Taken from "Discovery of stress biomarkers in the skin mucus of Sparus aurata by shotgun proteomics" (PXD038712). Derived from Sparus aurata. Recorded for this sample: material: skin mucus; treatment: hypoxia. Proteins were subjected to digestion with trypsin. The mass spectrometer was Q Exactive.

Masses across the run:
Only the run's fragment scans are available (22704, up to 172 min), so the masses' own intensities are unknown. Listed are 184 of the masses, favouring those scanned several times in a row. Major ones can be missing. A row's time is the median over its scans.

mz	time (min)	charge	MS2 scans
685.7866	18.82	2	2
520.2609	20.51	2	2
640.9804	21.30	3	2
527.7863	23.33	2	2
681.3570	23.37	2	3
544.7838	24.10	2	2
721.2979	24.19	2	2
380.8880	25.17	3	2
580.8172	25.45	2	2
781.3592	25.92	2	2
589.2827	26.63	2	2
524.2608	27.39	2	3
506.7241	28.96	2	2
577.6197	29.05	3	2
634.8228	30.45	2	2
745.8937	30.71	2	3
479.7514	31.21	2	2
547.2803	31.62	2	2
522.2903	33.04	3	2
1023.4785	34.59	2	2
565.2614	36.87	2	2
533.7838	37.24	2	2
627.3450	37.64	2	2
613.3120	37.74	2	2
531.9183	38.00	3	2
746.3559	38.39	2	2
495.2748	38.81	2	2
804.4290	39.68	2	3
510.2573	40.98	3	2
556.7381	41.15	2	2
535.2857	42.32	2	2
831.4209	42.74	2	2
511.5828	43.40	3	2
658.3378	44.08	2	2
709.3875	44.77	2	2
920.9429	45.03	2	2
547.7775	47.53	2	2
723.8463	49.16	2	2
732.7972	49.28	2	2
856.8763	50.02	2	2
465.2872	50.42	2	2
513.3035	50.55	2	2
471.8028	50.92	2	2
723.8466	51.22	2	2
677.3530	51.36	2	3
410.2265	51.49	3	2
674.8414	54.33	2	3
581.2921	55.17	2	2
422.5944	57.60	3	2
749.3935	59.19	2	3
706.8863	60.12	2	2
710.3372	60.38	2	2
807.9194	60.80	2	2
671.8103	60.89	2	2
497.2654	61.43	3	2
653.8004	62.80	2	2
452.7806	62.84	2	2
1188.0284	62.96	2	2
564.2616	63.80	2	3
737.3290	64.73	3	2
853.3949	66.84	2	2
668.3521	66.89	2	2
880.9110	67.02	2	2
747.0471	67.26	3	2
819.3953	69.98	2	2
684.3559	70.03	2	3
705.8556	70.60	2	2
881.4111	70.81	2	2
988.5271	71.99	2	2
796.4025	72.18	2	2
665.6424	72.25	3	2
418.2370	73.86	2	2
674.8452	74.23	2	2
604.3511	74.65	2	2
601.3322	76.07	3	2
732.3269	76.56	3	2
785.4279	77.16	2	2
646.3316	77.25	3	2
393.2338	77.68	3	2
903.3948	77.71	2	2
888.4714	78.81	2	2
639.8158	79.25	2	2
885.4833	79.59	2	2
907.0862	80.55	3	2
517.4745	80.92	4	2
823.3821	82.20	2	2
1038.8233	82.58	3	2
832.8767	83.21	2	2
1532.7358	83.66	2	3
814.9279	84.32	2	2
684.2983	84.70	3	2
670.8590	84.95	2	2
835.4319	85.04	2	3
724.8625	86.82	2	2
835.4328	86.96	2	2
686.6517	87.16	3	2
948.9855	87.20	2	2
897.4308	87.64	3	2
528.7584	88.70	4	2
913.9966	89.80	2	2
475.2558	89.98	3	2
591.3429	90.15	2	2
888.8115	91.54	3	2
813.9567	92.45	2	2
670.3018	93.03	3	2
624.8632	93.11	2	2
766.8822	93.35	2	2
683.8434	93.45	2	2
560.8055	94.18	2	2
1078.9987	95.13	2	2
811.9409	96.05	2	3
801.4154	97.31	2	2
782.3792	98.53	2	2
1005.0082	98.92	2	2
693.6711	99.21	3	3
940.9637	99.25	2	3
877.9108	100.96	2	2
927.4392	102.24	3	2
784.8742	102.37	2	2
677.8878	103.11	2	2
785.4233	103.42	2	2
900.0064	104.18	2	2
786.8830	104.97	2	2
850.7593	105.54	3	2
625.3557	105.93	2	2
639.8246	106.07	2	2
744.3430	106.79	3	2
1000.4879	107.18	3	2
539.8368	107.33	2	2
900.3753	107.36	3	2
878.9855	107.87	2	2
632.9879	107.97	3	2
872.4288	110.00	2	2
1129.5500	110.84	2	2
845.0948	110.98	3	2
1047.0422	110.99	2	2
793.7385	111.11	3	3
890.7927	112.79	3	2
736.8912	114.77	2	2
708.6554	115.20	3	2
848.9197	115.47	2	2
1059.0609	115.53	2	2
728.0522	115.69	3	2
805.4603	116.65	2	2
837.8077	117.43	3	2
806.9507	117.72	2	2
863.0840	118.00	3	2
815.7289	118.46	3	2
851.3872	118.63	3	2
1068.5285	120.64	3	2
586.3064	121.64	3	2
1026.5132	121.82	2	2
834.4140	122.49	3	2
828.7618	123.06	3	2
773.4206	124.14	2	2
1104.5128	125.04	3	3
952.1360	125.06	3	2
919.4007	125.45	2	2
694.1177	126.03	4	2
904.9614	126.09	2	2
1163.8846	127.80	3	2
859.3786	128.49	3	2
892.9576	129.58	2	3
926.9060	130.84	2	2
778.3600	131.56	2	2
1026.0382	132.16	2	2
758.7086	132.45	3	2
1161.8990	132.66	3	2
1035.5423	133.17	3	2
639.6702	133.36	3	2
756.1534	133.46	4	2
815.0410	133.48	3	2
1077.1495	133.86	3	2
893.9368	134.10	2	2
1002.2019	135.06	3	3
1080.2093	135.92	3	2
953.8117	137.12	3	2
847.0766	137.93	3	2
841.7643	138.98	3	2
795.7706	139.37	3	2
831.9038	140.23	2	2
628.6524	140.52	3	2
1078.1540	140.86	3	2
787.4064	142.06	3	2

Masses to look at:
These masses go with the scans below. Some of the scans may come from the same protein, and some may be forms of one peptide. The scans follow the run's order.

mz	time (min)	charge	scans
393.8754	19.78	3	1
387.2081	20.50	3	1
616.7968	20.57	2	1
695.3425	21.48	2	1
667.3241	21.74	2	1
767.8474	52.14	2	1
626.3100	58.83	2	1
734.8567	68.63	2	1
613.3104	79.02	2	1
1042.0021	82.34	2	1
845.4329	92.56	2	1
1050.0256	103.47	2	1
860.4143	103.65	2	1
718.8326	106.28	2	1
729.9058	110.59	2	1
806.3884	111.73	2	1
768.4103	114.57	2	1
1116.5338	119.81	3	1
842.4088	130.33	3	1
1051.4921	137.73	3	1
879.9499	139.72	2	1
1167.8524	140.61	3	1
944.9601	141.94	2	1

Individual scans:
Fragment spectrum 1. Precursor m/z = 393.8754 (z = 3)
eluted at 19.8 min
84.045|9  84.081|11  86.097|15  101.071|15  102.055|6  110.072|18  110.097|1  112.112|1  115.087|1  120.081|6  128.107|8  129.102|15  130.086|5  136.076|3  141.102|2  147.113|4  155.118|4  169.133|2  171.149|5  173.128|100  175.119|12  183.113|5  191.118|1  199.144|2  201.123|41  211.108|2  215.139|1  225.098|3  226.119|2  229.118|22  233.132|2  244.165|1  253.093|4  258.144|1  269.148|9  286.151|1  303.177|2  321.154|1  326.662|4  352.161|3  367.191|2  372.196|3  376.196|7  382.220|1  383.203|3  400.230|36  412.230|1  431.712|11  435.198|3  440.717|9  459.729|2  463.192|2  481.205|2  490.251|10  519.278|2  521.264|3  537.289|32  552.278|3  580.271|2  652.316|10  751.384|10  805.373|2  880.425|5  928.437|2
Proposed peptide: TVVEVDHPQR
How sure: 0.99
Marked peaks: E-H2O immonium = 84.045; Q immonium = 101.071; E immonium = 102.055; H immonium = 110.072; internal-VV-CO = 171.149; a2 = 173.128; y1 = 175.119; b2-H2O = 183.113; internal-VV = 199.144; b2 = 201.123; internal-VE-H2O = 211.108; internal-DH-CO = 225.098; internal-PQ = 226.119; internal-VE = 229.118; internal-DH = 253.093; y4^2 = 269.148; y2-NH3 = 286.151; y2 = 303.177; y5^2 = 326.662; internal-VDH = 352.161; y6-H2O^2 = 367.191; y6^2 = 376.196; y3-H2O = 382.220; y3-NH3 = 383.203; y3 = 400.230; y7-H2O^2 = 431.712; y7^2 = 440.717; internal-EVDH = 481.205; y8^2 = 490.251; y4-H2O = 519.278; y4 = 537.289; y5 = 652.316; y6 = 751.384; y7 = 880.425

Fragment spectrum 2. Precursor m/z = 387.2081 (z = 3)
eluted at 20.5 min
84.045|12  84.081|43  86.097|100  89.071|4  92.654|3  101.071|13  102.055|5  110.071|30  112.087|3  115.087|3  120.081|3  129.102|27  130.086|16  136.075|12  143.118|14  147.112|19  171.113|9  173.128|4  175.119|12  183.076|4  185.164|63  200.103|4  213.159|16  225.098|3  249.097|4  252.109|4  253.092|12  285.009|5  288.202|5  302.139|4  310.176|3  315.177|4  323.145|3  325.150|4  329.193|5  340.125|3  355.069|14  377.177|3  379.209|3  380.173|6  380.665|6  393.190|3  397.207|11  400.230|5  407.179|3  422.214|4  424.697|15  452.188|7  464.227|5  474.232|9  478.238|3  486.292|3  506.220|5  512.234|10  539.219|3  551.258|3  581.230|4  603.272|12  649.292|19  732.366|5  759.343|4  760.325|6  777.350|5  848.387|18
Proposed peptide: VLVAQHDSYK
How sure: 0.99
Marked peaks: Q-NH3 immonium = 84.045; K-NH3 immonium = 84.081; L/I immonium = 86.097; Q immonium = 101.071; H immonium = 110.071; y1-H2O = 129.102; y1-NH3 = 130.086; Y immonium = 136.075; internal-VA-CO = 143.118; y1 = 147.112; internal-VA = 171.113; a2 = 185.164; internal-AQ = 200.103; b2 = 213.159; internal-HD-CO = 225.098; internal-HD = 253.092; y2 = 310.176; y5^2 = 325.150; internal-HDS = 340.125; y6-H2O^2 = 380.173; y6-NH3^2 = 380.665; y3 = 397.207; y7^2 = 424.697; internal-AQHD = 452.188; y8^2 = 474.232; y4 = 512.234; y5 = 649.292; y6-H2O = 759.343; y6-NH3 = 760.325; y6 = 777.350; y7 = 848.387

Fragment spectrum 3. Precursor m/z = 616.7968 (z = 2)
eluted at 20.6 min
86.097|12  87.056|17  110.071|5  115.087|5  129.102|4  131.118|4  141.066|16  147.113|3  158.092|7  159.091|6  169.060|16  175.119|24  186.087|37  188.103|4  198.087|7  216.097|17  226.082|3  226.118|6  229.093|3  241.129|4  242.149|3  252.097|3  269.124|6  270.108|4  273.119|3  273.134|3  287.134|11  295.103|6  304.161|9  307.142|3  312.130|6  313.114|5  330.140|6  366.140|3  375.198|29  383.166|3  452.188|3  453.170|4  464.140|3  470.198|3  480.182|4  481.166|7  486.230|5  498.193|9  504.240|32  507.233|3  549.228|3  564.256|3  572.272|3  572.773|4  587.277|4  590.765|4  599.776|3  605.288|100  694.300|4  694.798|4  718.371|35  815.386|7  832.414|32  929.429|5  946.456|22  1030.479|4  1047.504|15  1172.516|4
Proposed peptide: ANTNNLTEAER
How sure: 0.99
Marked peaks: L/I immonium = 86.097; N immonium = 87.056; a2 = 158.092; b2-NH3 = 169.060; y1 = 175.119; b2 = 186.087; internal-NT-CO = 188.103; internal-NT-H2O = 198.087; internal-NT = 216.097; internal-NN = 229.093; b3-H2O = 269.124; b3-NH3 = 270.108; b3 = 287.134; y2 = 304.161; internal-NTN-H2O = 312.130; internal-NTN = 330.140; y3 = 375.198; b4-H2O = 383.166; y4-H2O = 486.230; b5-NH3 = 498.193; y4 = 504.240; y10-H2O^2 = 572.272; y10-H2O^2 iso1 = 572.773; y5-H2O = 587.277; y5 = 605.288; y6 = 718.371; y7-NH3 = 815.386; y7 = 832.414; b9 = 929.429; y8 = 946.456; y9-NH3 = 1030.479; y9 = 1047.504

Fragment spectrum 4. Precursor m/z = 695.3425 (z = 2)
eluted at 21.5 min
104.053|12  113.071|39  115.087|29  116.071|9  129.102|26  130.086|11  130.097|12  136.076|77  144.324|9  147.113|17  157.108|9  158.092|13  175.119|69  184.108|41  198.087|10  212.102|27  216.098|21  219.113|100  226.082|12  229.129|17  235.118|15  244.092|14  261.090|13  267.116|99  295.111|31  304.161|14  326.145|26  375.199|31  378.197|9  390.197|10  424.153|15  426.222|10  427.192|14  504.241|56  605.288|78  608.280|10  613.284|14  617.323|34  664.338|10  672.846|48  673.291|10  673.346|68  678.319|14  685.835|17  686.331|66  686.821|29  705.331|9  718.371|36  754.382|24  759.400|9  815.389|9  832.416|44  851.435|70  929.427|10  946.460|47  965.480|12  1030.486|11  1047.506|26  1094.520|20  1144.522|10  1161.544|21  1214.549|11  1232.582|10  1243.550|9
Proposed peptide: RANTNNLTEAER via the M+1 peak
How sure: 0.60
Lower-ranked matches: RAN[Deamidated]TNNLTEAER, probability 0.30
Marked peaks, taking the likeliest candidate: y1-H2O = 157.108; y1-NH3 = 158.092; y1 = 175.119; y2 = 304.161; y3 = 375.199; y4 = 504.241; y5 = 605.288; y11-NH3^2 = 608.280; parent-H2O^2 = 685.835; parent-NH3^2 = 686.331; y6 = 718.371; y7-NH3 = 815.389; y7 = 832.416; y8-NH3 = 929.427; y8 = 946.460; y9-NH3 = 1030.486; y9 = 1047.506; y10-NH3 = 1144.522; y10 = 1161.544; y11 = 1232.582

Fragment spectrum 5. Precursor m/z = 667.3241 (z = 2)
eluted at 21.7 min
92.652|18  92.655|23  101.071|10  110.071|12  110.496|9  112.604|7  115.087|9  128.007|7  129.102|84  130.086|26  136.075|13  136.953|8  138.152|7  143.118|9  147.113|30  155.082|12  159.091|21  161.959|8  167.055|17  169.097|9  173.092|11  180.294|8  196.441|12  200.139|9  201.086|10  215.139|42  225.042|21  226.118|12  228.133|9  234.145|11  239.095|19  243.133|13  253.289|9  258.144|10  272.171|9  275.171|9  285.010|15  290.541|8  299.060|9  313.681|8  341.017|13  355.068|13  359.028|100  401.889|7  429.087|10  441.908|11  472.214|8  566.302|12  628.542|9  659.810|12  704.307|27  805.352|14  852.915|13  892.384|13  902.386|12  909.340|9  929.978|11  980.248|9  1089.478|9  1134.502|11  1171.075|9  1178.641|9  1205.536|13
Proposed peptide: KAEGENGSEWVK
How sure: 0.90
Marked peaks: y1-H2O = 129.102; y1-NH3 = 130.086; y1 = 147.113; W immonium = 159.091; b2 = 200.139; b9 = 902.386; y10 = 1134.502; y11 = 1205.536

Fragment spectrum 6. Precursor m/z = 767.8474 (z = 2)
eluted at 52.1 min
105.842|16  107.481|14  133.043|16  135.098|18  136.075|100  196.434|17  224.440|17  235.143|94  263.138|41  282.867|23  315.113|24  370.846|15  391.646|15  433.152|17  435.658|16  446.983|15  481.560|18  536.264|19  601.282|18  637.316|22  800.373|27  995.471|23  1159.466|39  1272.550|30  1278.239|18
Proposed peptide: YVLDDEYTSSAGSK
How sure: 0.90
Marked peaks: Y immonium = 136.075; a2 = 235.143; b2 = 263.138; y6 = 536.264; y7 = 637.316; y8 = 800.373; y11 = 1159.466; y12 = 1272.550

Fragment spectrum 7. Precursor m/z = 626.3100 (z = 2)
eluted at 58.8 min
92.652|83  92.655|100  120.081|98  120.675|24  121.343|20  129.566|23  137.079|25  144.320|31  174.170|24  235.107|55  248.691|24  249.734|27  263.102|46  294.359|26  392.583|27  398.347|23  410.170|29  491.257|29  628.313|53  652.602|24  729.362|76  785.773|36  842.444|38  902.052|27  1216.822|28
Proposed peptide: DFFLTHASSAR
How sure: 0.99
Marked peaks: F immonium = 120.081; a2 = 235.107; b2 = 263.102; b3 = 410.170; y5 = 491.257; y6 = 628.313; y7 = 729.362; y8 = 842.444

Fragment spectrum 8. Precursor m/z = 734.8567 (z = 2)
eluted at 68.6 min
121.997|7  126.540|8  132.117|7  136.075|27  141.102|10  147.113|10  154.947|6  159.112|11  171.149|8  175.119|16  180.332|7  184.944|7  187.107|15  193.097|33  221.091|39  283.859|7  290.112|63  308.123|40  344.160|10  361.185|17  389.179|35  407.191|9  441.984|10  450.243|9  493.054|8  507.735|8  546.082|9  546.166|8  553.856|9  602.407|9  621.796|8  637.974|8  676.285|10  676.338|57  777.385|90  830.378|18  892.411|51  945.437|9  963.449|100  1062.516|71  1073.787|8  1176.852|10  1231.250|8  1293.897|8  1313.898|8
Proposed peptide: GYSVVADTPEFQR
How sure: 0.99
Marked peaks: Y immonium = 136.075; internal-SV-CO = 159.112; y1 = 175.119; internal-SV = 187.107; a2 = 193.097; b2 = 221.091; b3-H2O = 290.112; b3 = 308.123; b4-H2O = 389.179; b4 = 407.191; y3 = 450.243; y5 = 676.338; y6 = 777.385; y7 = 892.411; y8-H2O = 945.437; y8 = 963.449; y9 = 1062.516

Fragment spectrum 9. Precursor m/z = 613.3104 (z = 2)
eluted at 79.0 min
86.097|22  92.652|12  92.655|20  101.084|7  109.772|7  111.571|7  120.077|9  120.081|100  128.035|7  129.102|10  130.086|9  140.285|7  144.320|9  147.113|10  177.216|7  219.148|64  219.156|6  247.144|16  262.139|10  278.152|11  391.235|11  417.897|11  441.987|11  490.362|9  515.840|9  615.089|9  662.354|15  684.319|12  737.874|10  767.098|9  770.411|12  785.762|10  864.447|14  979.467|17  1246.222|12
Proposed peptide: VFDTTAAELMK
How sure: 0.99
Marked peaks: L/I immonium = 86.097; F immonium = 120.081; y1-H2O = 129.102; y1-NH3 = 130.086; y1 = 147.113; a2 = 219.148; b2 = 247.144; y2 = 278.152; y3 = 391.235; y6 = 662.354; y8 = 864.447; y9 = 979.467

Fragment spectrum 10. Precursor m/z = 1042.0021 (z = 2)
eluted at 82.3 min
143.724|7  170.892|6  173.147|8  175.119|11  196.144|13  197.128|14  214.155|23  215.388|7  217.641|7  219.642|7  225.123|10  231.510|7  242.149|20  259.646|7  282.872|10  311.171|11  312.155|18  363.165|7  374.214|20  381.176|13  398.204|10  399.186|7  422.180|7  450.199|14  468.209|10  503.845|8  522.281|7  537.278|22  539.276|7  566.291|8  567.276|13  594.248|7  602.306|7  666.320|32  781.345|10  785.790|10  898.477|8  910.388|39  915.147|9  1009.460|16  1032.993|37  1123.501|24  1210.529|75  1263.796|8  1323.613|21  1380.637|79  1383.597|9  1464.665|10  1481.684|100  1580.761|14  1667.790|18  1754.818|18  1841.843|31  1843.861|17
Proposed peptide: QLSSSVTGLSNVEDEYAQR
How sure: 0.99
Marked peaks: y1 = 175.119; a2 = 214.155; b2-NH3 = 225.123; b2 = 242.149; b3-H2O = 311.171; b3-NH3 = 312.155; internal-YAQ = 363.165; y3 = 374.214; b4-H2O = 398.204; b4-NH3 = 399.186; y4 = 537.278; y5 = 666.320; y6 = 781.345; y7 = 910.388; y8 = 1009.460; parent-H2O^2 = 1032.993; y9 = 1123.501; y10 = 1210.529; y11 = 1323.613; y12 = 1380.637; y13-NH3 = 1464.665; y13 = 1481.684; y14 = 1580.761; y15 = 1667.790; y16 = 1754.818; y17 = 1841.843

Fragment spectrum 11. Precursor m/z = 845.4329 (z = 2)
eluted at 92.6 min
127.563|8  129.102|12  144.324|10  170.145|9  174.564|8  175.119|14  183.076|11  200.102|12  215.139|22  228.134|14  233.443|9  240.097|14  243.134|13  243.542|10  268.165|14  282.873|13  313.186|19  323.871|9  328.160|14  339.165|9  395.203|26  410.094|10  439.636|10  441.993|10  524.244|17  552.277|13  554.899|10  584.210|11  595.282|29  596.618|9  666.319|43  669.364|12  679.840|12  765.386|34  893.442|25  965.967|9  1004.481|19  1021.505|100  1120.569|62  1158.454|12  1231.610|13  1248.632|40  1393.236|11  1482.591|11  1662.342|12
Proposed peptide: ELAQQVQQVAAEYGR
How sure: 0.99
Marked peaks: y1 = 175.119; internal-AQ = 200.102; a2 = 215.139; internal-QV = 228.134; b2 = 243.134; internal-LAQ = 313.186; internal-AQQ = 328.160; y3 = 395.203; y4 = 524.244; b5-H2O = 552.277; y5 = 595.282; y6 = 666.319; y12-H2O^2 = 679.840; y7 = 765.386; y8 = 893.442; y9-NH3 = 1004.481; y9 = 1021.505; y10 = 1120.569; y11-NH3 = 1231.610; y11 = 1248.632

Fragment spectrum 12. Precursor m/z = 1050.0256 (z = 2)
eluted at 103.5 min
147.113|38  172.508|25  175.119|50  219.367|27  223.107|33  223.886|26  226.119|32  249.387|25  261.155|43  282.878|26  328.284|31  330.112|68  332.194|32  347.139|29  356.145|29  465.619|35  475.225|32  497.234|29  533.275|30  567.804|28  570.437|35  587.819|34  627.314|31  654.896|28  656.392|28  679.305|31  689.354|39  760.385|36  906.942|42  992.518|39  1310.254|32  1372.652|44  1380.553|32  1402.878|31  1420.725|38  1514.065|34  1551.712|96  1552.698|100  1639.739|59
Proposed peptide: LSLQDAVHQSIIDESMANK
How sure: 0.90
Marked peaks: y1 = 147.113; y2 = 261.155; y3 = 332.194; b11-H2O^2 = 587.819; y6 = 679.305; b9 = 992.518; y12 = 1372.652; b13 = 1420.725

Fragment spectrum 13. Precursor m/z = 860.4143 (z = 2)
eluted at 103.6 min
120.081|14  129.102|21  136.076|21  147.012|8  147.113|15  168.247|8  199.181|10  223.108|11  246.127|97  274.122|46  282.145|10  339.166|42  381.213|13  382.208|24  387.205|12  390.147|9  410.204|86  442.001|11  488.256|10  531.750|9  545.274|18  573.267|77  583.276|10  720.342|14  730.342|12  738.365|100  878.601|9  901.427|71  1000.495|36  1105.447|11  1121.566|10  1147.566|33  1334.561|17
Proposed peptide: [Gln->pyro-Glu]-QLGGAYFVYPGASHNR
How sure: 0.90
Marked peaks: F immonium = 120.081; Y immonium = 136.076; b3 = 282.145; b4 = 339.166; a5 = 382.208; b5 = 410.204; a6 = 545.274; b6 = 573.267; b7 = 720.342; y7 = 738.365; y8 = 901.427; y9 = 1000.495; y10 = 1147.566
Looks chimeric with: C[Carbamidomethyl]IITQDEMFSDSFK, 2+, precursor 860.88. Ions: y1 = 147.113; b2 = 274.122; y3 = 381.213; b3 = 387.205; b4 = 488.256; y5 = 583.276; y6 = 730.342; y9 = 1105.447; y11 = 1334.561

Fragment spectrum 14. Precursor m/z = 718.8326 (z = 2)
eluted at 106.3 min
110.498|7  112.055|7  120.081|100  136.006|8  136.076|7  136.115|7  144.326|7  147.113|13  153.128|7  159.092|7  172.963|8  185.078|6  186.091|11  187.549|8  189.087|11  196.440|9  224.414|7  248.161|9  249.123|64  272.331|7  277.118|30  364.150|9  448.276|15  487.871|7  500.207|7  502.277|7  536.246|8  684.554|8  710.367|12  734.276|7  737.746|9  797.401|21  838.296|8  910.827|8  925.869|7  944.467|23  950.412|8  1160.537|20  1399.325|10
Proposed peptide: FESEFSFDSLTK
How sure: 0.99
Marked peaks: F immonium = 120.081; y1 = 147.113; y2 = 248.161; a2 = 249.123; b2 = 277.118; b3 = 364.150; y4 = 448.276; y6 = 710.367; y7 = 797.401; y8 = 944.467; y10 = 1160.537

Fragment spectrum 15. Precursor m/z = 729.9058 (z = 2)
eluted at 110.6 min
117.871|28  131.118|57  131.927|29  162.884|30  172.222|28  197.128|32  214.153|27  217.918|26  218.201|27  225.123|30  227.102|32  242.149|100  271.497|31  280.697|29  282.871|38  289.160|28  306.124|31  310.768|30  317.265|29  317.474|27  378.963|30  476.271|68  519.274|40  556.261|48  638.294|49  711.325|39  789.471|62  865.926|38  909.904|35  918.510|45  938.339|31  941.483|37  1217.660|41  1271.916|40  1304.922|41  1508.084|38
Proposed peptide: LQEAVESLLSLEK
How sure: 0.90
Marked peaks: a2 = 214.153; b2-NH3 = 225.123; b2 = 242.149; y4 = 476.271; y7 = 789.471; y8 = 918.510; y11 = 1217.660

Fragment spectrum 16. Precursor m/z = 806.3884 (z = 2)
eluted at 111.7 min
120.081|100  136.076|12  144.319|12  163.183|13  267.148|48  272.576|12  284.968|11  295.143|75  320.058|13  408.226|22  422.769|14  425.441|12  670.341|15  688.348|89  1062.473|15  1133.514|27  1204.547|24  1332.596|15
Proposed peptide: FFLAAC[Carbamidomethyl]DVPSLEDK
How sure: 0.90
Marked peaks: F immonium = 120.081; a2 = 267.148; b2 = 295.143; b3 = 408.226; y6-H2O = 670.341; y6 = 688.348; y9 = 1062.473; y10 = 1133.514; y11 = 1204.547

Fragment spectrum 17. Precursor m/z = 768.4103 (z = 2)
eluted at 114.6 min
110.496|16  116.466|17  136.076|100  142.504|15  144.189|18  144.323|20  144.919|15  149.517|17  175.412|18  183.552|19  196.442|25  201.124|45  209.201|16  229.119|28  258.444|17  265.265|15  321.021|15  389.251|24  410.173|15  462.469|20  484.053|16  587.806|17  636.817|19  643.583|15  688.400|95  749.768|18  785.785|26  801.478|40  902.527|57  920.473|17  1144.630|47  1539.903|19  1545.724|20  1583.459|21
Proposed peptide: DLYNQTLGLELTR
How sure: 0.99
Marked peaks: Y immonium = 136.076; a2 = 201.124; b2 = 229.119; y3 = 389.251; y6 = 688.400; y7 = 801.478; y8 = 902.527; y10 = 1144.630

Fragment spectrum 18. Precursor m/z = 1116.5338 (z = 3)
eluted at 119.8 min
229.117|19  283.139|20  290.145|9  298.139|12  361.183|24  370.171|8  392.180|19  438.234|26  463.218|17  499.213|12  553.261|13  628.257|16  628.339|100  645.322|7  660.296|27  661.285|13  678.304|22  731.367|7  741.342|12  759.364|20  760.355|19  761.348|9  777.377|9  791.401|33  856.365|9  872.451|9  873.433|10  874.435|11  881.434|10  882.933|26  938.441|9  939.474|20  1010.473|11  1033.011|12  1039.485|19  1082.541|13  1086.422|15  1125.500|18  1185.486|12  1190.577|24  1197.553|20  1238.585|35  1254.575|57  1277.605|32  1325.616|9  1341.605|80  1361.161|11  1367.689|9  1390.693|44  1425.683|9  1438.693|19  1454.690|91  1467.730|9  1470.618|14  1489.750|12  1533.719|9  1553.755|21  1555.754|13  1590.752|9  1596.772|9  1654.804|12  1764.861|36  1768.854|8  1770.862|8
Proposed peptide: PANSEELDDDVVADLPAETKLDESQIDSGFK
How sure: 0.90
Marked peaks: b3 = 283.139; internal-PAE = 298.139; b4 = 370.171; y4 = 438.234; b5 = 499.213; y5 = 553.261; b6 = 628.257; b7 = 741.342; y7-NH3 = 777.377; b8 = 856.365; y8 = 881.434; y16^2 = 882.933; y17^2 = 939.474; y9 = 1010.473; b10 = 1086.422; y10 = 1125.500; b11 = 1185.486; y11 = 1238.585; b25^2 = 1341.605; y13 = 1467.730; b14 = 1470.618; y14 = 1596.772; y16 = 1764.861

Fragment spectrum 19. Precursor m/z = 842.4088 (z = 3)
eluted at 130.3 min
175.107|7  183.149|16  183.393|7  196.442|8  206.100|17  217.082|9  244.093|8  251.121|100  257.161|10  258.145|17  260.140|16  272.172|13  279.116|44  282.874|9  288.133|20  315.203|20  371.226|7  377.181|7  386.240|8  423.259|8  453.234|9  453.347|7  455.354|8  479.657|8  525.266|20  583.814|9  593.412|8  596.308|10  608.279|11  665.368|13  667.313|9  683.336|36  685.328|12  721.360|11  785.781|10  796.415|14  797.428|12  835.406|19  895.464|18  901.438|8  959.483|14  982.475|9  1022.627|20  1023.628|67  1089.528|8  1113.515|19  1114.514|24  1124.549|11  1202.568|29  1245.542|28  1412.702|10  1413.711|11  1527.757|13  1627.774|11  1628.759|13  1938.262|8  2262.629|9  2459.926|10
Proposed peptide: MFLGDNAHLNPINEYLSASYQK
How sure: 0.90
Marked peaks: a2 = 251.121; y2-H2O = 257.161; y2-NH3 = 258.145; b2 = 279.116; y4 = 525.266; y5 = 596.308; y6 = 683.336; y7 = 796.415; y8 = 959.483; b10 = 1113.515; b10 iso1 = 1114.514; y10 = 1202.568; y12 = 1412.702; y12 iso1 = 1413.711

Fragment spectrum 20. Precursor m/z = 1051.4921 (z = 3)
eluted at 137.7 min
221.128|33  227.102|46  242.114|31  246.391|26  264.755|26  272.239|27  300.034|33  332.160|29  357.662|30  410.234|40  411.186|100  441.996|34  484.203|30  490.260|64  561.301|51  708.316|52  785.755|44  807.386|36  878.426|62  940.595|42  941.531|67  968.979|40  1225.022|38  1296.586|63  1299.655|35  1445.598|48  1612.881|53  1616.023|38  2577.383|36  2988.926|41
Proposed peptide: unknown

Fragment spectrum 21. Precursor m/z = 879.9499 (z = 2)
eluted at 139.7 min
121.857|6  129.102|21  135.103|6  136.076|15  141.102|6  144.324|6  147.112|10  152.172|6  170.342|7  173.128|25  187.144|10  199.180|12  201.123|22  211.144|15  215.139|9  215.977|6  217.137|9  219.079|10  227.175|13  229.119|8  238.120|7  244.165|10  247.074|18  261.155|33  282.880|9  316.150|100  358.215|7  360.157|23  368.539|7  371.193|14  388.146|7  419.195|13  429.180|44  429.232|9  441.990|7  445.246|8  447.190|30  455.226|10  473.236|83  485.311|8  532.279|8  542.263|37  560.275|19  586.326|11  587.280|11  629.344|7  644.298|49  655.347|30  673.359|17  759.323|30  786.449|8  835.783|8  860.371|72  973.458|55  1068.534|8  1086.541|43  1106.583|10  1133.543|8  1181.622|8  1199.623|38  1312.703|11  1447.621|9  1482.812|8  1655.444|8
Proposed peptide: M[Oxidation]ALDILAFM[Oxidation]GTFQLR
How sure: 0.70
Lower-ranked matches: something else, probability 0.30
Marked peaks: b2 = 219.079; a4 = 419.195; b4-H2O = 429.180; b4 = 447.190; a5 = 532.279; b5-H2O = 542.263; b5 = 560.275; b6-H2O = 655.347; b6 = 673.359; y9-H2O = 1068.534; y9 = 1086.541; y10-H2O = 1181.622; y10 = 1199.623; y11 = 1312.703

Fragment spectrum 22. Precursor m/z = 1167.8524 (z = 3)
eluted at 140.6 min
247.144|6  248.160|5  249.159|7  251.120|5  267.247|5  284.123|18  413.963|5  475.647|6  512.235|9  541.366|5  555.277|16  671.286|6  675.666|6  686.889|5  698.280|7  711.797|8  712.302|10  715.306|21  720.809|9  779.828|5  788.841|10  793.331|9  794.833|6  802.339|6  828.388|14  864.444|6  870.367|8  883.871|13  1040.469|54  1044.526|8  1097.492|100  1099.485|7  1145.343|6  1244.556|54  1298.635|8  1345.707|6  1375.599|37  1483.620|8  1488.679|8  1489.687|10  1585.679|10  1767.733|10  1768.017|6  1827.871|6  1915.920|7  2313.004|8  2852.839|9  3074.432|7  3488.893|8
Proposed peptide: none found

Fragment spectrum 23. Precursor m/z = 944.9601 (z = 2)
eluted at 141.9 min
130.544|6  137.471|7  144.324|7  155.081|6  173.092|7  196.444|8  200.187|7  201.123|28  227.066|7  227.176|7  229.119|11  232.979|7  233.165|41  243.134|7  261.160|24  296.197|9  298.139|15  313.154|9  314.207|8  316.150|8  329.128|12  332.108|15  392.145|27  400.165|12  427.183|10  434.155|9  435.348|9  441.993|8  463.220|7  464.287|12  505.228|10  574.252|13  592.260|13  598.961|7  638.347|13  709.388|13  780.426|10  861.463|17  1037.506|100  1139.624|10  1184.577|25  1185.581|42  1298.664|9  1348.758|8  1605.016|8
Proposed peptide: LFEDSLFPC[Carbamidomethyl]AASSLGFK
How sure: 0.99
Marked peaks: internal-SL = 201.123; a2 = 233.165; b2 = 261.160; internal-DSL-H2O = 298.139; internal-DSL = 316.150; internal-PC[Carbamidomethyl]A = 329.128; internal-EDS = 332.108; internal-FED = 392.145; internal-PC[Carbamidomethyl]AA = 400.165; internal-DSLF = 463.220; y4 = 464.287; b4 = 505.228; b5-H2O = 574.252; b5 = 592.260; y6 = 638.347; y7 = 709.388; y8 = 780.426; y10 = 1037.506; y11 = 1184.577

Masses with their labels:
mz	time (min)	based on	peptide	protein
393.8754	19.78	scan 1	TVVEVDHPQR	Envoplakin-like (A0A671U1W8)
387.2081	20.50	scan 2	VLVAQHDSYK	ETFA
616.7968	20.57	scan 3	ANTNNLTEAER	Envoplakin-like (A0A671U1W8)
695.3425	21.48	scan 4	RANTNNLTEAER via the M+1 peak (uncertain)	Envoplakin-like (A0A671U1W8)
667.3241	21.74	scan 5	KAEGENGSEWVK	IQGAP1
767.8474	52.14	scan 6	YVLDDEYTSSAGSK	BTK
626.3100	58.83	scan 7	DFFLTHASSAR	CAPN1
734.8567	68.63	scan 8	GYSVVADTPEFQR	LASP1
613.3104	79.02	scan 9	VFDTTAAELMK	B30.2/SPRY domain-containing protein (A0A671Y2X0)
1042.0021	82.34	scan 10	QLSSSVTGLSNVEDEYAQR	IQGAP1
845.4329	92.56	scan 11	ELAQQVQQVAAEYGR	DDX5
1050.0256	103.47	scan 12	LSLQDAVHQSIIDESMANK	DSP
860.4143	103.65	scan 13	[Gln->pyro-Glu]-QLGGAYFVYPGASHNR	HD domain-containing protein (A0A671W541)
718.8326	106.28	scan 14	FESEFSFDSLTK	GTPase IMAP family member 9-like (A0A671X384)
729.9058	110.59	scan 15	LQEAVESLLSLEK	PSMD12
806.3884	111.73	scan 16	FFLAAC[Carbamidomethyl]DVPSLEDK	IQGAP1
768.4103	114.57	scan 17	DLYNQTLGLELTR	Envoplakin-like (A0A671U1W8)
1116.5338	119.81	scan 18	PANSEELDDDVVADLPAETKLDESQIDSGFK	CAPN1
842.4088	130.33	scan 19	MFLGDNAHLNPINEYLSASYQK	IQGAP1
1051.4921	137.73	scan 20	unknown	-
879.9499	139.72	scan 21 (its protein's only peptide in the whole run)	M[Oxidation]ALDILAFM[Oxidation]GTFQLR (uncertain)	gucy2cb, if the peptide is right (rests on one peptide)
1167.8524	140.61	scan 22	unknown	-
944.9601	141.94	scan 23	LFEDSLFPC[Carbamidomethyl]AASSLGFK	CAPN1

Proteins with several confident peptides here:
- Scans 1, 3, 4 and 17: 4 peptides of Envoplakin-like (LOC115575925, A0A671U1W8). These scans cover residues 104-115, 158-170 and 176-185 of its 1755 residues.
- Scans 5, 10, 16 and 19: 4 peptides of IQ motif containing GTPase activating protein 1 (IQGAP1, A0A671W1W4). These scans cover residues 475-493, 673-684, 1237-1258 and 1262-1275 of its 1653 residues.
- Scans 7, 18 and 23: 3 peptides of Calpain-1 catalytic subunit (CAPN1, A0A671V5F1). These scans cover residues 51-67, 454-464 and 509-539 of its 705 residues.